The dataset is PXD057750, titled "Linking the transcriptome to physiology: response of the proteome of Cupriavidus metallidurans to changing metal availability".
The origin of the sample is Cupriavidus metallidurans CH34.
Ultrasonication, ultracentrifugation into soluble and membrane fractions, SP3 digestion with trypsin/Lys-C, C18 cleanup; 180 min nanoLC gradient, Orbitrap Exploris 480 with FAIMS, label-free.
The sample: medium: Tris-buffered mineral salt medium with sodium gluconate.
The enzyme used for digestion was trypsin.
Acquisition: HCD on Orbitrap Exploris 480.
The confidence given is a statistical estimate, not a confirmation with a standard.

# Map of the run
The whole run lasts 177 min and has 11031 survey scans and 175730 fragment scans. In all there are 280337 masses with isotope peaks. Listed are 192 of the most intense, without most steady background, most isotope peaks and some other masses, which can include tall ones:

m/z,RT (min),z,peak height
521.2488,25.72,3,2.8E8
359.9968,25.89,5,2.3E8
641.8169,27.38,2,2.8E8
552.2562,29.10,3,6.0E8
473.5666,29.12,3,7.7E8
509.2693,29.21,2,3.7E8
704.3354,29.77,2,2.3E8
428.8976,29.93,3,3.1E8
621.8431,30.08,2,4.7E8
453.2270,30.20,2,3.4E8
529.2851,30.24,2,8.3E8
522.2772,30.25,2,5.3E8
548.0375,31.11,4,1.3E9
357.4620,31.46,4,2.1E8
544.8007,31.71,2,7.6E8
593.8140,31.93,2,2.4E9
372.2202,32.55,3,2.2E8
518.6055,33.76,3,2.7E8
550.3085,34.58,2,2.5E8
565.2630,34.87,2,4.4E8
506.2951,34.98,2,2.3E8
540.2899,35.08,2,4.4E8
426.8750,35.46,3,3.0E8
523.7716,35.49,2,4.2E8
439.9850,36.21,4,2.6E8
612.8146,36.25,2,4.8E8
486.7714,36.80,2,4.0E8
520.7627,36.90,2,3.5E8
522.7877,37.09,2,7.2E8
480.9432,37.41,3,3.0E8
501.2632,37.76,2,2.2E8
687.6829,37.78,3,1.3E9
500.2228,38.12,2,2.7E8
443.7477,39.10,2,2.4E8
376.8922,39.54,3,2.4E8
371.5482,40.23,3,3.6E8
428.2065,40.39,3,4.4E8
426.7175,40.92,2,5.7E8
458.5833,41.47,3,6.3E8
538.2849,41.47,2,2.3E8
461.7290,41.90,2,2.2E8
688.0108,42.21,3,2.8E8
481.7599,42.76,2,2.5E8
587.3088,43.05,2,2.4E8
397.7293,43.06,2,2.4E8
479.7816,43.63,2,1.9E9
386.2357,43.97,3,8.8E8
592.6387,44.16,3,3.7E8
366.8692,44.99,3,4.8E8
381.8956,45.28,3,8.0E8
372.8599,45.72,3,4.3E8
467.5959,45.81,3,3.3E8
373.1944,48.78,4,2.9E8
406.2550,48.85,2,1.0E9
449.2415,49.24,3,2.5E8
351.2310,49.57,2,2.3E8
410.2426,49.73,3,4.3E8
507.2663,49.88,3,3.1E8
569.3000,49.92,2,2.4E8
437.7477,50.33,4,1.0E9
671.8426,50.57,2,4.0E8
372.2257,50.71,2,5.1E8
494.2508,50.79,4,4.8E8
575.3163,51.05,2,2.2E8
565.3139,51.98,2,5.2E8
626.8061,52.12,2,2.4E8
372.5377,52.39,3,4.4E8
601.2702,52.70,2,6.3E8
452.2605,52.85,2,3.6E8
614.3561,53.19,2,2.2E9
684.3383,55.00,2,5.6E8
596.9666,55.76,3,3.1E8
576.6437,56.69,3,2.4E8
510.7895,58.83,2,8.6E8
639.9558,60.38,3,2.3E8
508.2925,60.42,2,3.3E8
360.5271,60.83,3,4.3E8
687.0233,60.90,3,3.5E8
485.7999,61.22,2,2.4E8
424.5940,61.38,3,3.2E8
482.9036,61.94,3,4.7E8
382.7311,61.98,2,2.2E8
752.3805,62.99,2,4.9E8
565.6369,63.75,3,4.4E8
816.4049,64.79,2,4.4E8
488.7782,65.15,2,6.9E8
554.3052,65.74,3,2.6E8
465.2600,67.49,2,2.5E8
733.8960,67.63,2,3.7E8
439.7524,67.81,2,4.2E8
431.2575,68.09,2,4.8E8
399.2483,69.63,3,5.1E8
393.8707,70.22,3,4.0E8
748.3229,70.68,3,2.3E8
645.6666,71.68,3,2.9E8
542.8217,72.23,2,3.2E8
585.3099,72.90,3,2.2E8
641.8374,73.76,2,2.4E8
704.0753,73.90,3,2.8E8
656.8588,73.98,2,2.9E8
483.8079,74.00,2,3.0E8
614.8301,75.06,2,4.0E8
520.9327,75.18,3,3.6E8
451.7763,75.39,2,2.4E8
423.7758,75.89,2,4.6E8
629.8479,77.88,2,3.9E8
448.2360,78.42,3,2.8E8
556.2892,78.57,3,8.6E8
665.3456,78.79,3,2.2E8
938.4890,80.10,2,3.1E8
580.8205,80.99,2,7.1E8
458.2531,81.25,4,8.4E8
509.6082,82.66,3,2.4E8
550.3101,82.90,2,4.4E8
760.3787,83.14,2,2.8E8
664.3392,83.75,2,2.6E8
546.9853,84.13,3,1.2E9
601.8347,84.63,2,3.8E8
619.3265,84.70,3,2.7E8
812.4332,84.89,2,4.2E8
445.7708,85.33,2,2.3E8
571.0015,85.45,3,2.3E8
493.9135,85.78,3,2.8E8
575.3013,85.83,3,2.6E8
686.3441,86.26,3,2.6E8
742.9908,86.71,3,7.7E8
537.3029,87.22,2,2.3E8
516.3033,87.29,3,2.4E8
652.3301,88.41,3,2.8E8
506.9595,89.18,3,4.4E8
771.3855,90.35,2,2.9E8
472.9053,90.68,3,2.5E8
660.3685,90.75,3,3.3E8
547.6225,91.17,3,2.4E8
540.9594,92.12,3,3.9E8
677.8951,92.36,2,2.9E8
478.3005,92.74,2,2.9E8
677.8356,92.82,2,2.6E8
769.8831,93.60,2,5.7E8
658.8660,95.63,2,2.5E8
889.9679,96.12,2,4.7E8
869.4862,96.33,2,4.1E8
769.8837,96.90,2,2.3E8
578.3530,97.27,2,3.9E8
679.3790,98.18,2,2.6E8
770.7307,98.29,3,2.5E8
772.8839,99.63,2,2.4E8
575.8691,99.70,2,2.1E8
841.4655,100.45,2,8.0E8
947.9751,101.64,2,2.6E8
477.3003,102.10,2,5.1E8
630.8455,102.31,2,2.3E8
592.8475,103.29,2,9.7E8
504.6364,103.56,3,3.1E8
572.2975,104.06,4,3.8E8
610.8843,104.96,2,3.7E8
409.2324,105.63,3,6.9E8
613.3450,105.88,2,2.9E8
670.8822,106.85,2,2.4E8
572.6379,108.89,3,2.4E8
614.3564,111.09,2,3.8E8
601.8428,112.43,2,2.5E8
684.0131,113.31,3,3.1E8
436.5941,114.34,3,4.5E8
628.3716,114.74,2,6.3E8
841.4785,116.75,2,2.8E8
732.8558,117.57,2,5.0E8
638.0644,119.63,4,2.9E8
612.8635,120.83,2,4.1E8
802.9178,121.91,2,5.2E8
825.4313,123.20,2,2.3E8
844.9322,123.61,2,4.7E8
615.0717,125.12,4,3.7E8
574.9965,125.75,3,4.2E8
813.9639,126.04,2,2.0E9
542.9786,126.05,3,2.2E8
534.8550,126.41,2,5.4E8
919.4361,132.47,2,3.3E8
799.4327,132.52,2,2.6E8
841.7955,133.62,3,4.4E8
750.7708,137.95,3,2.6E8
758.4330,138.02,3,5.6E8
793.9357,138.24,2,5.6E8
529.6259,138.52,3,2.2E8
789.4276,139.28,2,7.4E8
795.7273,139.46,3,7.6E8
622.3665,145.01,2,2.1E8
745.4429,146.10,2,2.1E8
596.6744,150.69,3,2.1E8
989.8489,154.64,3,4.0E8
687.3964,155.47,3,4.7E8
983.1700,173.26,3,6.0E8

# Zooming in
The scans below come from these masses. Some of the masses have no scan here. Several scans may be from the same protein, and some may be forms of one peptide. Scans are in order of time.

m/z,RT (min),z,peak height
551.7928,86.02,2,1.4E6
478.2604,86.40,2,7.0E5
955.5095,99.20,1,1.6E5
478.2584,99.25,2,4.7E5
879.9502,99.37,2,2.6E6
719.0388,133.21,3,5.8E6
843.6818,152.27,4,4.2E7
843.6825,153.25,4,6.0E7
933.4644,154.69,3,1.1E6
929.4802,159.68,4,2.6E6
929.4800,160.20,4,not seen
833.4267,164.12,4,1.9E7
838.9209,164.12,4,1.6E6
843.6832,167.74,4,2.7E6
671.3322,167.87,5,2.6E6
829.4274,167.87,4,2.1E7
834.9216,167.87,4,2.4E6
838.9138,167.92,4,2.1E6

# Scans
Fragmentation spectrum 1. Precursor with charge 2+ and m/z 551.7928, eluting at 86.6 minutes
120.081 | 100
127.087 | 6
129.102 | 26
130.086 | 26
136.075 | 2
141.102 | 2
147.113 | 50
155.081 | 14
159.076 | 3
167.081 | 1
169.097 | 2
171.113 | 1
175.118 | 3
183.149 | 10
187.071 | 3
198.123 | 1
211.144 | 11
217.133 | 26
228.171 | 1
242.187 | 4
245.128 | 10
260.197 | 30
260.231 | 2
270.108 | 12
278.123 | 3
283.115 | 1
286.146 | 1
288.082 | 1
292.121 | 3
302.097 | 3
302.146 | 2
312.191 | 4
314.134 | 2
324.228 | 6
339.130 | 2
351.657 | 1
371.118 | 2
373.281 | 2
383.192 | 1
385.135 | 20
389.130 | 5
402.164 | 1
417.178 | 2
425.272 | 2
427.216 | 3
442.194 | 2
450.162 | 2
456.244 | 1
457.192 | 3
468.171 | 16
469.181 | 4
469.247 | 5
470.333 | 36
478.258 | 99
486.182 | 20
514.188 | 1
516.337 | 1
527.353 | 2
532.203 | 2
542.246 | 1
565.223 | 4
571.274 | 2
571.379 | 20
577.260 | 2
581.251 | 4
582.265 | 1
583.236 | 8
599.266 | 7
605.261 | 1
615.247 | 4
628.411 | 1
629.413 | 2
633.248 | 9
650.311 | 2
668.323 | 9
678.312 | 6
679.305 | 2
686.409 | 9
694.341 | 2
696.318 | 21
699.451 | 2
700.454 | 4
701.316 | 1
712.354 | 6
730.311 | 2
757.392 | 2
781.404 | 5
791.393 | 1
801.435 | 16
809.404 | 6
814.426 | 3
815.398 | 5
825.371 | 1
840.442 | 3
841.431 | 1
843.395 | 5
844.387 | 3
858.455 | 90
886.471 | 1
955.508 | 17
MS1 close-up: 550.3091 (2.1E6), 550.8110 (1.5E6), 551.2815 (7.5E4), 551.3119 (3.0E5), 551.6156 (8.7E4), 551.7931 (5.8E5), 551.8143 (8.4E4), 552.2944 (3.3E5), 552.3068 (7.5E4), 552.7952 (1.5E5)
Candidates, best first: {"FPGDDTPIIK": "very high"}
Matched peaks: y1 (147.113) | y2 (260.197) | y3 (373.281) | y4 (470.333) | y5 (571.379) | y6 (686.409) | y7 (801.435) | y8 (858.455) | y9 (955.508) | y9++ (478.258) | b2 (245.128) | b3 (302.146) | b4 (417.178) | b5 (532.203) | b6 (633.248) | b7 (730.311) | b8 (843.395) | y1-H2O (129.102) | y1-NH3 (130.086) | y2-H2O (242.187) | y8-H2O (840.442) | y8-NH3 (841.431) | b5-H2O (514.188) | b8-H2O (825.371) | a2 (217.133) | internal-PG-CO (127.087) | internal-PG (155.081) | internal-PI-CO (183.149) | internal-PI (211.144) | internal-PGD (270.108) | internal-GDD (288.082) | internal-TPI (312.191) | internal-DTP (314.134) | internal-PII (324.228) | internal-PGDD (385.135) | internal-GDDT (389.130) | internal-TPII (425.272) | internal-DTPI (427.216) | internal-PGDDT (486.182) | internal-PGDDTP (583.236) | imm. F (120.081)

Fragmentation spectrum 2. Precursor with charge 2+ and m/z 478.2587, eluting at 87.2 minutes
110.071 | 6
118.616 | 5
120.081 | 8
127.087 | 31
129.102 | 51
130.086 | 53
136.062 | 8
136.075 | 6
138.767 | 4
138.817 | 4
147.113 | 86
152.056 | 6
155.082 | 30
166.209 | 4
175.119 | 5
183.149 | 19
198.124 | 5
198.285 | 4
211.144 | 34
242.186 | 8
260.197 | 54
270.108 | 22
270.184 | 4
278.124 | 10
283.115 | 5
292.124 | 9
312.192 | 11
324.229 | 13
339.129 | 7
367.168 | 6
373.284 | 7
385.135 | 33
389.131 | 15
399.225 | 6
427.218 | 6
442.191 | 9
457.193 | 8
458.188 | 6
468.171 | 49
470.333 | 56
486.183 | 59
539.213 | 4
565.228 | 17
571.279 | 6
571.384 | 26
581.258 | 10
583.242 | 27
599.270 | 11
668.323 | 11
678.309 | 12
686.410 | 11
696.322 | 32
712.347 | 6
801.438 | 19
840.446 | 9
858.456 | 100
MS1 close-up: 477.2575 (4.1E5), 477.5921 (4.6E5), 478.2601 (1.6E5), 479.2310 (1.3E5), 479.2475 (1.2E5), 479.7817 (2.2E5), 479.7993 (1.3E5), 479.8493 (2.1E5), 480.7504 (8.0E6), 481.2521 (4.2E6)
Compared with scan 1, the neutral mass is about 147.07 Da lighter. The peaks in common include that scan's y1, y2, y3, y4, y5, y6, y7 and y8. Shifted by that mass: scan 1's b3 to 155.082 (b2 here), b4 to 270.108 (b3 here), b5 to 385.135 (b4 here), b6 to 486.183 (b5 here), b7 to 583.242 (b6 here).
Candidates, best first: {"PGDDTPIIK": "very high"}
Matched peaks: y1 (147.113) | y2 (260.197) | y3 (373.284) | y4 (470.333) | y5 (571.384) | y6 (686.410) | y7 (801.438) | y8 (858.456) | b2 (155.082) | b3 (270.108) | b4 (385.135) | b5 (486.183) | b6 (583.242) | b7 (696.322) | y1-H2O (129.102) | y1-NH3 (130.086) | y2-H2O (242.186) | y8-H2O (840.446) | b5-H2O (468.171) | b6-H2O (565.228) | b7-H2O (678.309) | a2 (127.087) | a5 (458.188) | a7 (668.323) | internal-PI-CO (183.149) | internal-PI (211.144) | internal-TPI (312.192) | internal-PII (324.229) | internal-GDDT (389.131) | internal-DTPI (427.218)

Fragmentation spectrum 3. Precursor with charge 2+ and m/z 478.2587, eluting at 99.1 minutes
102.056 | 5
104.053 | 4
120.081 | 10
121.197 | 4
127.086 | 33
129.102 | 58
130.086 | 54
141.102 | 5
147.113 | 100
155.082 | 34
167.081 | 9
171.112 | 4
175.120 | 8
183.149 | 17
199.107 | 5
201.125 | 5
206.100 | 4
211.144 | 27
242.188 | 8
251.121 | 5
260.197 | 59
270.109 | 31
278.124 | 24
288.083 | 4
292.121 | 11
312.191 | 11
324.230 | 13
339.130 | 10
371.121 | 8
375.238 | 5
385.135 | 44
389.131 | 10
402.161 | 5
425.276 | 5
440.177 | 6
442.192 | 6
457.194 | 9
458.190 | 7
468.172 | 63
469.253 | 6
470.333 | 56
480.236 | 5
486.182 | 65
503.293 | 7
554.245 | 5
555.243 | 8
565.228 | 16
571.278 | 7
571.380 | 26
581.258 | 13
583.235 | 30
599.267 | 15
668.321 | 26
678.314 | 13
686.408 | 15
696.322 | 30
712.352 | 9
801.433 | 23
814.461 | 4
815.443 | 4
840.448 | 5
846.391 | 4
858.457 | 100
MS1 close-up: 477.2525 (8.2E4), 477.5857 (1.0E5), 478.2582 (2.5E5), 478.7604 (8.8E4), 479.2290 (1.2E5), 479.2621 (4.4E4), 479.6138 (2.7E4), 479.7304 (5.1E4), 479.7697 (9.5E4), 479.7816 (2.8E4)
Same precursor as scan 2, but 12 min later. The peaks in common include that scan's b7, y1, y2, y4, y5, y6, y7 and y8.
Candidates, best first: {"PGDDTPIIK": "very high"}
Matched peaks: y1 (147.113) | y2 (260.197) | y4 (470.333) | y5 (571.380) | y6 (686.408) | y7 (801.433) | y8 (858.457) | b2 (155.082) | b3 (270.109) | b4 (385.135) | b5 (486.182) | b6 (583.235) | b7 (696.322) | y1-H2O (129.102) | y1-NH3 (130.086) | y2-H2O (242.188) | y8-H2O (840.448) | b5-H2O (468.172) | b6-H2O (565.228) | b7-H2O (678.314) | a2 (127.086) | a5 (458.190) | a6 (555.243) | a7 (668.321) | precursor-H2O++ (469.253) | internal-TP-CO (171.112) | internal-PI-CO (183.149) | internal-TP (199.107) | internal-PI (211.144) | internal-GDD (288.083) | internal-TPI (312.191) | internal-PII (324.230) | internal-GDDT (389.131) | internal-TPII (425.276)

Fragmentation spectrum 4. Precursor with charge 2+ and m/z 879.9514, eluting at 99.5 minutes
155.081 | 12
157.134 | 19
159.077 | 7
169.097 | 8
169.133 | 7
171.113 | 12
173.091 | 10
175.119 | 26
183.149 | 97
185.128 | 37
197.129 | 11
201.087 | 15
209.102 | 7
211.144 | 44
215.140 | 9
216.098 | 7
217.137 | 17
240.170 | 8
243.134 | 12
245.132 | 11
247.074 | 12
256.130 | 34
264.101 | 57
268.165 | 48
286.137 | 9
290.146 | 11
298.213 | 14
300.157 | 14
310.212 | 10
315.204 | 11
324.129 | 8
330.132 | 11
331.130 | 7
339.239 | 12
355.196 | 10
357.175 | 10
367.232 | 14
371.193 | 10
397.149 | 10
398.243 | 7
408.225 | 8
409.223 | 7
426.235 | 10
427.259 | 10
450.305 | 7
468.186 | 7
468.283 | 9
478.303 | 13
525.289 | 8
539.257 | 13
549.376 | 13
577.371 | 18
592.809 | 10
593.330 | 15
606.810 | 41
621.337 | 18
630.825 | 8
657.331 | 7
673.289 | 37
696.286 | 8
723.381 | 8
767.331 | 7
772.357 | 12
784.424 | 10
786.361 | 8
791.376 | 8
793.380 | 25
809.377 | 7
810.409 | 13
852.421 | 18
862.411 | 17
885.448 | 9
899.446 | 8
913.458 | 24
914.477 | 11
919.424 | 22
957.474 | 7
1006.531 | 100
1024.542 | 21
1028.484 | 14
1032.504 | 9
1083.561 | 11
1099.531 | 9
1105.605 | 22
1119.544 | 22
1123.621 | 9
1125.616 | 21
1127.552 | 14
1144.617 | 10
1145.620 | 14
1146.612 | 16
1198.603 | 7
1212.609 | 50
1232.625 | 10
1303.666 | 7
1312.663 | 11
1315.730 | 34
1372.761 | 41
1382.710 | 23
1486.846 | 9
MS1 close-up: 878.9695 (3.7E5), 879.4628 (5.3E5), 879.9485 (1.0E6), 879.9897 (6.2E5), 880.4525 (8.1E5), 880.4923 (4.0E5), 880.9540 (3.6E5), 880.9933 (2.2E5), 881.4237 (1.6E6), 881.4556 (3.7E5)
Candidates, best first: {"LALEGDKGELGEVAIMN": "very high"}
Matched peaks: y2 (264.101) | y10 (1032.504) | b2 (185.128) | b3 (298.213) | b4 (427.259) | b8 (784.424) | b9 (913.458) | b11 (1083.561) | b12 (1212.609) | b12++ (606.810) | b14 (1382.710) | y2-NH3 (247.074) | y9-H2O (957.474) | a2 (157.134)

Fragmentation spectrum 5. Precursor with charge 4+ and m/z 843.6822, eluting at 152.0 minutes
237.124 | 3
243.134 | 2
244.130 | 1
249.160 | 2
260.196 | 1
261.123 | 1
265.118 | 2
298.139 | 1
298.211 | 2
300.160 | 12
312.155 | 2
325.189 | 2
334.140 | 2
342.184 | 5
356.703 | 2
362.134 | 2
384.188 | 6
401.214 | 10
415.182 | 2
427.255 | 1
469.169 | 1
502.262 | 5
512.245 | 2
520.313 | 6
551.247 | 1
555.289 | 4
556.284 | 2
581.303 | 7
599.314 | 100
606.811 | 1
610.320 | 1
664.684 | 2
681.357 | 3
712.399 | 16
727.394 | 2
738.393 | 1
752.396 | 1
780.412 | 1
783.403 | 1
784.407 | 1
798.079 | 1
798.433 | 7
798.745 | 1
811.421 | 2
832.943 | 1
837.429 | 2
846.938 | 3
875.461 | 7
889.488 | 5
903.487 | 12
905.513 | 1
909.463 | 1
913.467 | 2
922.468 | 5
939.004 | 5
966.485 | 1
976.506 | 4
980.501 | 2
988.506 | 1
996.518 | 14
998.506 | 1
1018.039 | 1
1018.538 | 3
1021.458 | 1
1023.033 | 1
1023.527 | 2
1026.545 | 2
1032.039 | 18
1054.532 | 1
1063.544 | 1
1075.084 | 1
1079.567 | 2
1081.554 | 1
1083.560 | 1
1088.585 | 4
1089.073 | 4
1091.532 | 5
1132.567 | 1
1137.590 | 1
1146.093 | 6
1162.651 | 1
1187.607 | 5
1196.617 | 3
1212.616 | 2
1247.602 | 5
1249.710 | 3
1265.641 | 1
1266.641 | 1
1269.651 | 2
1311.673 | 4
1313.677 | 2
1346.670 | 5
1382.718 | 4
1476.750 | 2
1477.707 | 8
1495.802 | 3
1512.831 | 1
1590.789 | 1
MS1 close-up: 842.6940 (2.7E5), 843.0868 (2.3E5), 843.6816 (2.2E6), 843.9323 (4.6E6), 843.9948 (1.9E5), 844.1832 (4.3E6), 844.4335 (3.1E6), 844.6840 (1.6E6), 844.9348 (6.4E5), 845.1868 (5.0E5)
Candidates, best first: unknown

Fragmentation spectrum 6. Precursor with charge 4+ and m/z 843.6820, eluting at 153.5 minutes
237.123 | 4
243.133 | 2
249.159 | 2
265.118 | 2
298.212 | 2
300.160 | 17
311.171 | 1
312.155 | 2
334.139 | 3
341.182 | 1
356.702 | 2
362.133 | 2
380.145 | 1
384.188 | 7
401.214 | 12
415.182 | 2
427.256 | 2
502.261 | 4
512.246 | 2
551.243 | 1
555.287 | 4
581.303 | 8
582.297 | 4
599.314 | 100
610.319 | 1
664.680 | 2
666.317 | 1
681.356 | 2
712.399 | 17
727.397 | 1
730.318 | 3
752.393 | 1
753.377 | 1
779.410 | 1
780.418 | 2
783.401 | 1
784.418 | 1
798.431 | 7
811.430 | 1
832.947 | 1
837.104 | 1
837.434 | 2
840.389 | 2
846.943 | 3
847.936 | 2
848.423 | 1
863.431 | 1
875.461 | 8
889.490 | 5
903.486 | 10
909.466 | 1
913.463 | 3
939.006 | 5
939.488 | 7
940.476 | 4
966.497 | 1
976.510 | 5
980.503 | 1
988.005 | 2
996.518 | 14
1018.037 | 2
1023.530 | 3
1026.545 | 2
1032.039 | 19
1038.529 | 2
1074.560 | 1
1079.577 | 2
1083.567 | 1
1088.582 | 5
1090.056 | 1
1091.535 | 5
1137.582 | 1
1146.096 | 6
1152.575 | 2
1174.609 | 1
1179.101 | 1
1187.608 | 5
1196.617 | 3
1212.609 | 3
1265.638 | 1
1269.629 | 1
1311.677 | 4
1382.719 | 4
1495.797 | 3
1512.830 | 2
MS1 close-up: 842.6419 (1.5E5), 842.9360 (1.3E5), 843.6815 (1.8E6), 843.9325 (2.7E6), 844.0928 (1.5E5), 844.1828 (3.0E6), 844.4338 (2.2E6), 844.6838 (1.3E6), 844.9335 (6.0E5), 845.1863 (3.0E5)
Candidates, best first: no reliable match

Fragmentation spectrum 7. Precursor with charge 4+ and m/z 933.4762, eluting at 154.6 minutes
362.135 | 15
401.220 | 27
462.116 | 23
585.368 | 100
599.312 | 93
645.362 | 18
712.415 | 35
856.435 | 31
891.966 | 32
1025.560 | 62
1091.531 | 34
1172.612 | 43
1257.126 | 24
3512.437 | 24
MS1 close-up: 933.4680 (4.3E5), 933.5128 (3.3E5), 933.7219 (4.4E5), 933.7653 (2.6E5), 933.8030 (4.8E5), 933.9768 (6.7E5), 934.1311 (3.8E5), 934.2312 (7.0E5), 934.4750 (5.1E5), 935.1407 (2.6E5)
Candidates, best first: {"GSAK(+57.02)LALEGDKGELGEVAIM(+15.99)NLADALDTYIPTPER": "very low", "GSAKLALEGDK(+57.02)GELGEVAIM(+15.99)NLADALDTYIPTPER": "very low"}
The site of the modification is ambiguous.
Matched peaks, taking the likeliest candidate: y5 (599.312) | y9 (1091.531) | y32+++ (1172.612) | b4 (401.220) | b17++ (856.435) | b18++ (891.966)

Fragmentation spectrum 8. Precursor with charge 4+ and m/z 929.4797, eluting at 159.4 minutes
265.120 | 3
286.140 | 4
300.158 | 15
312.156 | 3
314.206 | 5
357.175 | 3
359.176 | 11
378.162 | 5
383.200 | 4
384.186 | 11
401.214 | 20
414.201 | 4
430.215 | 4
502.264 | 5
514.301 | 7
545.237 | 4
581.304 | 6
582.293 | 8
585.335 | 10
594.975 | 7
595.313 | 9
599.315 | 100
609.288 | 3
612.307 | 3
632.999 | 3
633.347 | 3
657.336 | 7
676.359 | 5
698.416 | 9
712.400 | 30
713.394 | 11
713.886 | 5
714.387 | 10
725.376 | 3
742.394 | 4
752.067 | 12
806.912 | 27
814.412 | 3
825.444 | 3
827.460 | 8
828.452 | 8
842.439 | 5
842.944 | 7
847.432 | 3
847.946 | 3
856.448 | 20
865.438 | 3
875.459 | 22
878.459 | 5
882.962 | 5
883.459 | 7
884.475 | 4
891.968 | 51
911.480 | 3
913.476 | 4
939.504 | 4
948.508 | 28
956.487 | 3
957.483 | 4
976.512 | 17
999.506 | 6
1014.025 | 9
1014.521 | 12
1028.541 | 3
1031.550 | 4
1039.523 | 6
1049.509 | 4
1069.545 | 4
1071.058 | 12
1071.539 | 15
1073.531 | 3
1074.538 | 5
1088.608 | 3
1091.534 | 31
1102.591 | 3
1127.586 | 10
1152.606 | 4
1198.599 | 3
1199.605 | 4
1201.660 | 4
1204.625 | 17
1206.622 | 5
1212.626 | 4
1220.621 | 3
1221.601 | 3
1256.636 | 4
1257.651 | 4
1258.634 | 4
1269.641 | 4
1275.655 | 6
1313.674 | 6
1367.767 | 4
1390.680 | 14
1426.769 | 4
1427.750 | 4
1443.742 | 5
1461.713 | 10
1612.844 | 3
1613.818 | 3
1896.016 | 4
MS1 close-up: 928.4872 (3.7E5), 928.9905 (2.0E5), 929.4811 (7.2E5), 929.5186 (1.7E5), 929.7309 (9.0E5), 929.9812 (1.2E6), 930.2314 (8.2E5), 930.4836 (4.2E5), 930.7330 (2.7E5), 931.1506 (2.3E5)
Candidates, best first: {"GSAK(+57.02)LALEGDKGELGEVAIMNLADALDTYIPTPER": "moderate", "(+57.02)-GSAKLALEGDKGELGEVAIMNLADALDTYIPTPER": "very low"}
The site of the modification is ambiguous.
Matched peaks, taking the likeliest candidate: y4 (502.264) | y5 (599.315) | y5++ (300.158) | y6 (712.400) | y7 (875.459) | y8 (976.512) | y9 (1091.534) | y10 (1204.625) | y11 (1275.655) | y12 (1390.680) | y13 (1461.713) | b4 (401.214) | b5 (514.301) | b6 (585.335) | b7 (698.416) | b8 (827.460) | b9 (884.475) | b10 (999.506) | b11 (1127.586) | b13 (1313.674) | b13++ (657.336) | b14 (1426.769) | b14++ (713.886) | b15++ (742.394) | b16 (1612.844) | b16++ (806.912) | b17++ (856.448) | b18++ (891.968) | b18+++ (594.975) | b19 (1896.016) | b19++ (948.508) | b20++ (1014.025) | b20+++ (676.359) | b21++ (1071.058) | b22+++ (752.067) | b24++ (1220.621) | b30+++ (1039.523) | y5-H2O (581.304) | y5-NH3 (582.293) | y9-H2O (1073.531) | y11-H2O (1257.651) | y11-NH3 (1258.634) | b4-H2O (383.200) | b4-NH3 (384.186) | b17-H2O++ (847.432) | b17-NH3++ (847.946) | b18-H2O++ (882.962) | b18-NH3++ (883.459) | b19-H2O++ (939.504) | internal-TY (265.120) | internal-GEV (286.140) | internal-GELG (357.175) | internal-IMN (359.176) | internal-NLAD (414.201) | internal-AIMN (430.215) | b18+++ isotope (595.313) | b20++ isotope (1014.521)

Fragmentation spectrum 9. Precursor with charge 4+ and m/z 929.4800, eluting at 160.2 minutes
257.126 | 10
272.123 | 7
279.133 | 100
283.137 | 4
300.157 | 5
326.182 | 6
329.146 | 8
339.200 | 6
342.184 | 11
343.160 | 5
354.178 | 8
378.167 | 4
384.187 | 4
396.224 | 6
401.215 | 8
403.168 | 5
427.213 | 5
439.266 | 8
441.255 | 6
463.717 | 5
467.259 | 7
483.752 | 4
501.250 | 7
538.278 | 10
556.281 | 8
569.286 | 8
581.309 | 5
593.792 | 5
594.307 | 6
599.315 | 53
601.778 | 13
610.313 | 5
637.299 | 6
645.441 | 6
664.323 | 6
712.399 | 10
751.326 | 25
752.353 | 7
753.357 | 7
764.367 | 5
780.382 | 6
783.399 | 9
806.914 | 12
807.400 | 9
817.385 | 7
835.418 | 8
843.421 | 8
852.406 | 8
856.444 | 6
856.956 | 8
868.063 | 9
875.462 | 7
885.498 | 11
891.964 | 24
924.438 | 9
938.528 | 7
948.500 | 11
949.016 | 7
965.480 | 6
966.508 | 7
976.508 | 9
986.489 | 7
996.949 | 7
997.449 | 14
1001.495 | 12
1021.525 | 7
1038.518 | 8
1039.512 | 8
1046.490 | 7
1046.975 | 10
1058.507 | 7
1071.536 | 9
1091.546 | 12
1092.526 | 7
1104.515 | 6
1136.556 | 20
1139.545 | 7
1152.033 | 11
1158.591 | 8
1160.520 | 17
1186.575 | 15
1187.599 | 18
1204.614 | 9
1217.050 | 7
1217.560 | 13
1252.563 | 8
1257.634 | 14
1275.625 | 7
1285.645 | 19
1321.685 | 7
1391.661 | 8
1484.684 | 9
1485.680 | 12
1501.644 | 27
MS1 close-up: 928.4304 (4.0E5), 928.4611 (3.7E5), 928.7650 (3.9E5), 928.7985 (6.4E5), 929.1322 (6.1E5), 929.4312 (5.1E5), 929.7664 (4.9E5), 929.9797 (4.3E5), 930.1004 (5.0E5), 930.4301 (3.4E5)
Candidates, best first: {"GSAKLALEGDK(+57.02)GELGEVAIMNLADALDTYIPTPER": "very low"}
Matched peaks: y3 (401.215) | y5 (599.315) | y5++ (300.157) | y6 (712.399) | y7 (875.462) | y8 (976.508) | y9 (1091.546) | y10 (1204.614) | b16++ (806.914) | b16+++ (538.278) | b17++ (856.444) | b18++ (891.964) | b19++ (948.500) | y3-NH3 (384.187) | y5-H2O (581.309) | y10-NH3 (1187.599) | y10-NH3++ (594.307) | y11-H2O (1257.634) | y21-NH3++ (1136.556) | y24-H2O++ (1285.645) | b4-H2O (326.182) | b5-H2O (439.266)

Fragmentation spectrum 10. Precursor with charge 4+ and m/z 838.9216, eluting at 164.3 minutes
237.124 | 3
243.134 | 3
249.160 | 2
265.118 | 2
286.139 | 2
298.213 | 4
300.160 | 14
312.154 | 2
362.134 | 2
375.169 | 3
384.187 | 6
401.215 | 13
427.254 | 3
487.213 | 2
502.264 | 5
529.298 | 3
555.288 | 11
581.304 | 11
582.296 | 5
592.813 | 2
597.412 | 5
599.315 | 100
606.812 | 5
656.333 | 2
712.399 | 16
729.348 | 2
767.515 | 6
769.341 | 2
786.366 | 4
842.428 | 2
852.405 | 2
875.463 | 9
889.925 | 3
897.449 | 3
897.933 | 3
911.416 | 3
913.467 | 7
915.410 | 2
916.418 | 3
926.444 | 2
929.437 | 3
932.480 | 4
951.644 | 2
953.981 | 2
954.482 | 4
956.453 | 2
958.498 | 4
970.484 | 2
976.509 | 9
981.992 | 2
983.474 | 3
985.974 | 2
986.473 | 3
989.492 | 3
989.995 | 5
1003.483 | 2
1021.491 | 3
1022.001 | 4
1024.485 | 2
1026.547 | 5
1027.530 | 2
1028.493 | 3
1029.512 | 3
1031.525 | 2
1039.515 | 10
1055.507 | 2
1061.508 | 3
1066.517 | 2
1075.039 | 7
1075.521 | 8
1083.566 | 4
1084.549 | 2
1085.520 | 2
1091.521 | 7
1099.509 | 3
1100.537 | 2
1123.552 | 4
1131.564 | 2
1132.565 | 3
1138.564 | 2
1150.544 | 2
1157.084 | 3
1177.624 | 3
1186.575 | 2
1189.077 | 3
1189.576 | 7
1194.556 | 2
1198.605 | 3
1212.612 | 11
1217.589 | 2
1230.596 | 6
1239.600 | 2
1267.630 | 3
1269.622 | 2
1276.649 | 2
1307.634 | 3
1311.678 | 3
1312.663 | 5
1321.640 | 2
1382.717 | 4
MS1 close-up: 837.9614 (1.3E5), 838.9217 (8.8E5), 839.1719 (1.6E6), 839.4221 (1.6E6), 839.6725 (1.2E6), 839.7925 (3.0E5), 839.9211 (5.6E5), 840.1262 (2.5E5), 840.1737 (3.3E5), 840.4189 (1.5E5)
Candidates, best first: no peptide assigned

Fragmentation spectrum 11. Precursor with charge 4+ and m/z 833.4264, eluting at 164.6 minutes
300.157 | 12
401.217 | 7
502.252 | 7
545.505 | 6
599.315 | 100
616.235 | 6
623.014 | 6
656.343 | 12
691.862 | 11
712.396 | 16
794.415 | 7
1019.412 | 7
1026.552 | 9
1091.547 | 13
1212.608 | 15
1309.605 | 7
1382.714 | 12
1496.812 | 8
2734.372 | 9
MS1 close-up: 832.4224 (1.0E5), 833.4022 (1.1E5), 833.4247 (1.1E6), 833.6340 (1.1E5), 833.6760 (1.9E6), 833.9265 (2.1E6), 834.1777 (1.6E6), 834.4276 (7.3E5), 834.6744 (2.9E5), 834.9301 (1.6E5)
Candidates, best first: {"LALEGDKGELGEVAIM(+15.99)NLADALDTYIPTPER": "high"}
Matched peaks: y3 (401.217) | y5++ (300.157) | y6 (712.396) | y9 (1091.547) | b6 (599.315) | b10 (1026.552) | b12 (1212.608) | b13++ (656.343) | b14 (1382.714) | b14++ (691.862)

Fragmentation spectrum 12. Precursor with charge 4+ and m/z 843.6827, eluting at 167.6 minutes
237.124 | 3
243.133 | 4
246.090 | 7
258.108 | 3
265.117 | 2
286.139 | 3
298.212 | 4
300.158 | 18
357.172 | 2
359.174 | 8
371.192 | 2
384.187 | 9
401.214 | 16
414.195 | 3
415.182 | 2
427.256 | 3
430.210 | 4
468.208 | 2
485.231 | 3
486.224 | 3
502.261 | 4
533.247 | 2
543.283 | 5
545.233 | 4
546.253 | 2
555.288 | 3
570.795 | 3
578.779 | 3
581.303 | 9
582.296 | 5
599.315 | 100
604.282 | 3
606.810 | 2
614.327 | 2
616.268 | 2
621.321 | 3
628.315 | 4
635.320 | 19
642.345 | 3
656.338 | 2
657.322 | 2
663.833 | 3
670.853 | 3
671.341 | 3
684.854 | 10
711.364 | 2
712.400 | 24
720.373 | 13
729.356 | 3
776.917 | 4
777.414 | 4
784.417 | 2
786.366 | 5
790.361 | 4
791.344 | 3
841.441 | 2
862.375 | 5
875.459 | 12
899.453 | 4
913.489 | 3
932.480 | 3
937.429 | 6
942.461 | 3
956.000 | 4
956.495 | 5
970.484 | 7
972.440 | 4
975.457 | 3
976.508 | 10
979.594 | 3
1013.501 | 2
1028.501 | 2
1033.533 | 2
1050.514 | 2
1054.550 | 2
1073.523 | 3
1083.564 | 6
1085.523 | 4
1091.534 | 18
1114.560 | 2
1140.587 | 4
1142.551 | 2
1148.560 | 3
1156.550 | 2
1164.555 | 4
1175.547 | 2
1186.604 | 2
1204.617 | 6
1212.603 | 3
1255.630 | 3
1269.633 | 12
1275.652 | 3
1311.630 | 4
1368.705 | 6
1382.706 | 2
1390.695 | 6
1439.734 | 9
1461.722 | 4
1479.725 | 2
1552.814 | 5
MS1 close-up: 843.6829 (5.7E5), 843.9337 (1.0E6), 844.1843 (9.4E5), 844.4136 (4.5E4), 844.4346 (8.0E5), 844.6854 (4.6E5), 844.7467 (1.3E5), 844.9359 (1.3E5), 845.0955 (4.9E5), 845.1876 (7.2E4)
Compared with scan 11, the neutral mass is about 41.03 Da heavier. The peaks in common include that scan's y3, y5++, y6 and y9.
Candidates, best first: {"LALEGDK(+57.02)GELGEVAIMNLADALDTYIPTPER": "moderate"}
Matched peaks: y3 (401.214) | y4 (502.261) | y5++ (300.158) | y6 (712.400) | y7 (875.459) | y8 (976.508) | y9 (1091.534) | y10 (1204.617) | y11 (1275.652) | y12 (1390.695) | y13 (1461.722) | b3 (298.212) | b4 (427.256) | b7 (784.417) | b8 (841.441) | b9 (970.484) | b10 (1083.564) | b11 (1140.587) | b11++ (570.795) | b12 (1269.633) | b12++ (635.320) | b13 (1368.705) | b13++ (684.854) | b14 (1439.734) | b14++ (720.373) | b15 (1552.814) | b15++ (776.917) | b17++ (899.453) | b18++ (956.000) | y3-NH3 (384.187) | y4-NH3 (485.231) | y9-H2O (1073.523) | y10-H2O (1186.604) | b14-H2O++ (711.364) | internal-TY-CO (237.124) | internal-LE (243.133) | internal-MN (246.090) | internal-ADA (258.108) | internal-TY (265.117) | internal-GEV (286.139) | internal-IMN (359.174) | internal-ALEG (371.192) | internal-NLAD (414.195) | internal-LEGD (415.182) | internal-AIMN (430.210) | b15++ isotope (777.414) | b18++ isotope (956.495)

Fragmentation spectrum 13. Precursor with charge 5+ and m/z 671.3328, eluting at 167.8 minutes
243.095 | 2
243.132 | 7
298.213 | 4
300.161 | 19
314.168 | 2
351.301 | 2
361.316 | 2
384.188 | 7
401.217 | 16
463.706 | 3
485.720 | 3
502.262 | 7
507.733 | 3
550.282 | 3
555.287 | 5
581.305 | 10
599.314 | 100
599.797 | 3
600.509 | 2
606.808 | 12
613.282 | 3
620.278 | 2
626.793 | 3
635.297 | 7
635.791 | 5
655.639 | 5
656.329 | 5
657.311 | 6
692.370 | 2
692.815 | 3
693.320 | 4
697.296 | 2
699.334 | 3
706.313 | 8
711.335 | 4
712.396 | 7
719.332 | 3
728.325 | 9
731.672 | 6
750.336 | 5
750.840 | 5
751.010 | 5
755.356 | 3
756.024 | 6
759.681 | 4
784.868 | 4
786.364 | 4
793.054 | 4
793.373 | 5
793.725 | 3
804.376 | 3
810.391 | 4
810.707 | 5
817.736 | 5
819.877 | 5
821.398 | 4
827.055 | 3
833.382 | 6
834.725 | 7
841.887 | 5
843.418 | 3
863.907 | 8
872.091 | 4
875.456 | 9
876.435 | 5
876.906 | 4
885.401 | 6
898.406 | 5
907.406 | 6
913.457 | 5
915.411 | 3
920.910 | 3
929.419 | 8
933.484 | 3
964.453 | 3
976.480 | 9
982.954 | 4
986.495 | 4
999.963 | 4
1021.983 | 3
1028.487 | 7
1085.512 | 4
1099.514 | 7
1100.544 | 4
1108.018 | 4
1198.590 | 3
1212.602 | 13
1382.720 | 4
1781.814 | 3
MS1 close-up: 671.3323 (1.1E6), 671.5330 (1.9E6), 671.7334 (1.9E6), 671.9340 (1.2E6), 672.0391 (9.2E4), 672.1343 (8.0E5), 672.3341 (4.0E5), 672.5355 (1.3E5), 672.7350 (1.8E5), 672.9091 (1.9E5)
Candidates, best first: {"LALEGDKGELGEVAIMNLADALDTYIPTPER plus a potassium ion in place of a proton (+37.956 Da), site not determined": "low"}
Matched peaks: y3 (401.217) | y4 (502.262) | y5++ (300.161) | y6 (712.396) | y7 (875.456) | y11++ (657.311) | y13++ (750.336) | y15++ (863.907) | y16++ (929.419) | b3 (298.213) | b6 (599.314) | b9 (913.457) | b12 (1212.602) | b12++ (606.808) | b14 (1382.720) | y3-NH3 (384.188) | y5-H2O (581.305) | y10-NH3++ (613.282) | y12-NH3++ (706.313) | y16-NH3++ (920.910) | internal-LE (243.132) | internal-ALE (314.168) | y13++ isotope (750.840)

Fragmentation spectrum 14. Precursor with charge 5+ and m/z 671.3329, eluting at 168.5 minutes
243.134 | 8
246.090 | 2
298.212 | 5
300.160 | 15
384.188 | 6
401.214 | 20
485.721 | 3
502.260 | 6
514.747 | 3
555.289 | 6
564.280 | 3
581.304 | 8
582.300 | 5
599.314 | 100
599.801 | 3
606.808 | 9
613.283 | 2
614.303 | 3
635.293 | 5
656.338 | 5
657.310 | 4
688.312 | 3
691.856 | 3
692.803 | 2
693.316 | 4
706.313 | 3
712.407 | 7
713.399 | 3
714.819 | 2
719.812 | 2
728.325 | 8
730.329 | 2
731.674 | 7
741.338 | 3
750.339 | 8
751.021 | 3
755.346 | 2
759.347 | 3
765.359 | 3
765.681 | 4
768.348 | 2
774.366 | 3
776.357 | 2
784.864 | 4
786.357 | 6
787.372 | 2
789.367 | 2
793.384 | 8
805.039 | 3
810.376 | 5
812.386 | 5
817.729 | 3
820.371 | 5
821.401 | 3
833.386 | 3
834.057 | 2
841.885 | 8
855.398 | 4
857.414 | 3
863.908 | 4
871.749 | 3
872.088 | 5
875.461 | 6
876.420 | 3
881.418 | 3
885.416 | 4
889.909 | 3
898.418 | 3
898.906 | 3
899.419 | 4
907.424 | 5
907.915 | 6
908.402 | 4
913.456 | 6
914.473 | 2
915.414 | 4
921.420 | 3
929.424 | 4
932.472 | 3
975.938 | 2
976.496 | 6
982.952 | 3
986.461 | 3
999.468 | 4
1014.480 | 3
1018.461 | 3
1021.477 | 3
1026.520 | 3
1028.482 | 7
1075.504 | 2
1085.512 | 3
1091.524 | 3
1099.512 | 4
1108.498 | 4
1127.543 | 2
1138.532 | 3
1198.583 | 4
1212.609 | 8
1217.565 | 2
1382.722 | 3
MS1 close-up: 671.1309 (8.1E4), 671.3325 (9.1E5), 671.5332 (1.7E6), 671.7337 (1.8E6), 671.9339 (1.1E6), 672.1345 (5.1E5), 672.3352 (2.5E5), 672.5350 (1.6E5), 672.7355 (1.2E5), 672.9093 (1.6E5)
Relative to scan 11, this peptide measures about 21.95 Da heavier. The peaks in common include that scan's b12, b13++, b14, b14++, y3, y5++, y6 and y9.
Candidates, best first: {"LALEGDKGELGEVAIMNLADALDTYIPTPER and a potassium ion in place of a proton (+37.956 Da), position not fixed by the fragments": "high"}
Matched peaks: y3 (401.214) | y4 (502.260) | y5++ (300.160) | y6 (712.407) | y7 (875.461) | y8 (976.496) | y9 (1091.524) | y12++ (714.819) | y13++ (750.339) | y15++ (863.908) | y16++ (929.424) | y18++ (1021.477) | b3 (298.212) | b6 (599.314) | b9 (913.456) | b12 (1212.609) | b12++ (606.808) | b13++ (656.338) | b14 (1382.722) | b14++ (691.856) | y3-NH3 (384.188) | y5-NH3 (582.300) | y12-NH3++ (706.313) | y13-H2O++ (741.338) | y15-NH3++ (855.398) | b6-H2O (581.304) | internal-LE (243.134) | internal-MN (246.090)

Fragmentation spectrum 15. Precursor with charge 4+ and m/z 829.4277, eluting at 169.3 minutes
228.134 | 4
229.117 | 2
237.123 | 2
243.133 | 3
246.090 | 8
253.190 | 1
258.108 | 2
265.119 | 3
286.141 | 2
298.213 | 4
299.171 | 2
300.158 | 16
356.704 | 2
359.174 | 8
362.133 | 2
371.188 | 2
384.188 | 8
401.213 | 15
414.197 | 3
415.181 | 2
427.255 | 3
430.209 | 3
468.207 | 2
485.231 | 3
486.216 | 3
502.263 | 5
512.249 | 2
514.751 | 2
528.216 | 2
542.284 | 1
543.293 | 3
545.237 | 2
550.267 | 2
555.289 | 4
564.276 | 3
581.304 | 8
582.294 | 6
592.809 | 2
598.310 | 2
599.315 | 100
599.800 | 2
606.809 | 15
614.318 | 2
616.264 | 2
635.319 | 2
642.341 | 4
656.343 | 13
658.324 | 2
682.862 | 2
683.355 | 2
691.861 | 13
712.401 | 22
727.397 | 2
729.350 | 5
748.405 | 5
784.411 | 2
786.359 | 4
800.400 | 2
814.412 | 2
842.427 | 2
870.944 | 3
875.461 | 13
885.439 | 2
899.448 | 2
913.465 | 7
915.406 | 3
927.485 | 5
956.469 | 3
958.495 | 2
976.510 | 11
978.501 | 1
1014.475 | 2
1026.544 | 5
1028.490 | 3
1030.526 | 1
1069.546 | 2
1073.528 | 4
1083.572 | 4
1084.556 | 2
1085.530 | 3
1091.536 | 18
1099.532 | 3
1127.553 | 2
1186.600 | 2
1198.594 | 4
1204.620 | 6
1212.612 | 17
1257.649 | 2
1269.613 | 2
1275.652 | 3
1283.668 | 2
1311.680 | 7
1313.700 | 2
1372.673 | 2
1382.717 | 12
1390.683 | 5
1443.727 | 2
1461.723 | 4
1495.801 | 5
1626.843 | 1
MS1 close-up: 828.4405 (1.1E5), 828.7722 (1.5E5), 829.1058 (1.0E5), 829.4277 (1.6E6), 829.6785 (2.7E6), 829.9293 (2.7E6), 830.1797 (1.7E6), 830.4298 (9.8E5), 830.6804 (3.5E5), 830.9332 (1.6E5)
Compared with scan 11, the neutral mass is about 15.99 Da lighter. Recurring here: scan 11's b12, b13++, b14, b14++, y3, y5++, y6 and y9.
Candidates, best first: {"LALEGDKGELGEVAIMNLADALDTYIPTPER": "very high"}
Matched peaks: y3 (401.213) | y4 (502.263) | y5++ (300.158) | y6 (712.401) | y6++ (356.704) | y7 (875.461) | y8 (976.510) | y9 (1091.536) | y10 (1204.620) | y11 (1275.652) | y12 (1390.683) | y13 (1461.723) | b3 (298.213) | b4 (427.255) | b7 (727.397) | b8 (784.411) | b9 (913.465) | b10 (1026.544) | b11 (1083.572) | b11++ (542.284) | b12 (1212.612) | b12++ (606.809) | b13 (1311.680) | b13++ (656.343) | b14 (1382.717) | b14++ (691.861) | b15 (1495.801) | b15++ (748.405) | b16 (1626.843) | b17++ (870.944) | b18++ (927.485) | y3-NH3 (384.188) | y4-NH3 (485.231) | y5-NH3 (582.294) | y8-H2O (958.495) | y9-H2O (1073.528) | y10-H2O (1186.600) | y11-H2O (1257.649) | y12-H2O (1372.673) | b14-H2O++ (682.862) | b14-NH3++ (683.355) | internal-NL (228.134) | internal-EV (229.117) | internal-TY-CO (237.123) | internal-LE (243.133) | internal-MN (246.090) | internal-ADA (258.108) | internal-TY (265.119) | internal-GEV (286.141) | internal-NLA (299.171) | internal-IMN (359.174) | internal-NLAD (414.197) | internal-LEGD (415.181) | internal-AIMN (430.209)

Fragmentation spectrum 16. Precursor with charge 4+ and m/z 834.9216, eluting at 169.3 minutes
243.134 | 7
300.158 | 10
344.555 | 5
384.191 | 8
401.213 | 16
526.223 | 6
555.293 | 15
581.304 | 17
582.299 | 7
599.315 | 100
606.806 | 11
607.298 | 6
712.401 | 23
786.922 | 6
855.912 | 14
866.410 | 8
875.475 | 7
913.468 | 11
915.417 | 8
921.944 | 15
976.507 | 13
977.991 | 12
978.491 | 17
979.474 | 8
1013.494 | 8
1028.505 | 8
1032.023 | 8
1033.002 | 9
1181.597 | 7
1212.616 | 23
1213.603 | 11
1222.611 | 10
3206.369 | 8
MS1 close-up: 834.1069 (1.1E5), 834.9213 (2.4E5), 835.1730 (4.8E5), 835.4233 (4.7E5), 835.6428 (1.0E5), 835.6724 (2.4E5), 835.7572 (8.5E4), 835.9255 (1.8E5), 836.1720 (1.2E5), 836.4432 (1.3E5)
Candidates, best first: {"LALEGDKGELGEVAIMNLADALDTYIPTPER plus a sodium ion in place of a proton (+21.982 Da), site not determined": "low"}
Matched peaks: y3 (401.213) | y5++ (300.158) | y6 (712.401) | y7 (875.475) | y8 (976.507) | y15++ (855.912) | y17++ (977.991) | y18++ (1013.494) | b6 (599.315) | b9 (913.468) | b12 (1212.616) | b12++ (606.806) | y3-NH3 (384.191) | y5-NH3 (582.299) | b6-H2O (581.304) | b24-H2O++ (1222.611) | internal-LE (243.134) | y17++ isotope (978.491)

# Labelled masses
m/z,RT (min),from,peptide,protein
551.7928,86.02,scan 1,FPGDDTPIIK,tuf1
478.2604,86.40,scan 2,PGDDTPIIK,tuf1
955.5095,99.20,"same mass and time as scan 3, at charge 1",PGDDTPIIK,tuf1
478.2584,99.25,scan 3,PGDDTPIIK,tuf1
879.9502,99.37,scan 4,LALEGDKGELGEVAIMN,tuf1
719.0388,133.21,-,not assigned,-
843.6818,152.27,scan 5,not assigned,-
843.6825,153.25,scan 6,not assigned,-
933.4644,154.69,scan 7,GSAK(+57.02)LALEGDKGELGEVAIM(+15.99)NLADALDTYIPTPER (only a guess),"tuf1, if the peptide is right"
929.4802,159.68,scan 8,GSAK(+57.02)LALEGDKGELGEVAIMNLADALDTYIPTPER (uncertain),"tuf1, if the peptide is right"
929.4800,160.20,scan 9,GSAKLALEGDK(+57.02)GELGEVAIMNLADALDTYIPTPER (only a guess),"tuf1, if the peptide is right"
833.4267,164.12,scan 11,LALEGDKGELGEVAIM(+15.99)NLADALDTYIPTPER,tuf1
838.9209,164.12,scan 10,not assigned,-
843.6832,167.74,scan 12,LALEGDK(+57.02)GELGEVAIMNLADALDTYIPTPER (uncertain),"tuf1, if the peptide is right"
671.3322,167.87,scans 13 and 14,"LALEGDKGELGEVAIMNLADALDTYIPTPER plus a potassium ion in place of a proton (+37.956 Da), site not determined",tuf1
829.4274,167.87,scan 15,LALEGDKGELGEVAIMNLADALDTYIPTPER,tuf1
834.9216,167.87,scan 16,LALEGDKGELGEVAIMNLADALDTYIPTPER + a sodium ion in place of a proton (+21.982 Da) (site open) (only a guess),"tuf1, if the peptide is right"
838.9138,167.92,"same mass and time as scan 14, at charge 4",LALEGDKGELGEVAIMNLADALDTYIPTPER with a potassium ion in place of a proton (+37.956 Da); the site is not settled,tuf1

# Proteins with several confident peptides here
- Scans 1, 2, 3, 4, 11, 14 and 15: 4 peptides of Elongation factor Tu (tuf1, Q1LI13). These scans cover residues 163-172 and 177-207 of its 396 residues. Scans 7, 8, 9, 12, 13 and 16 may belong here too.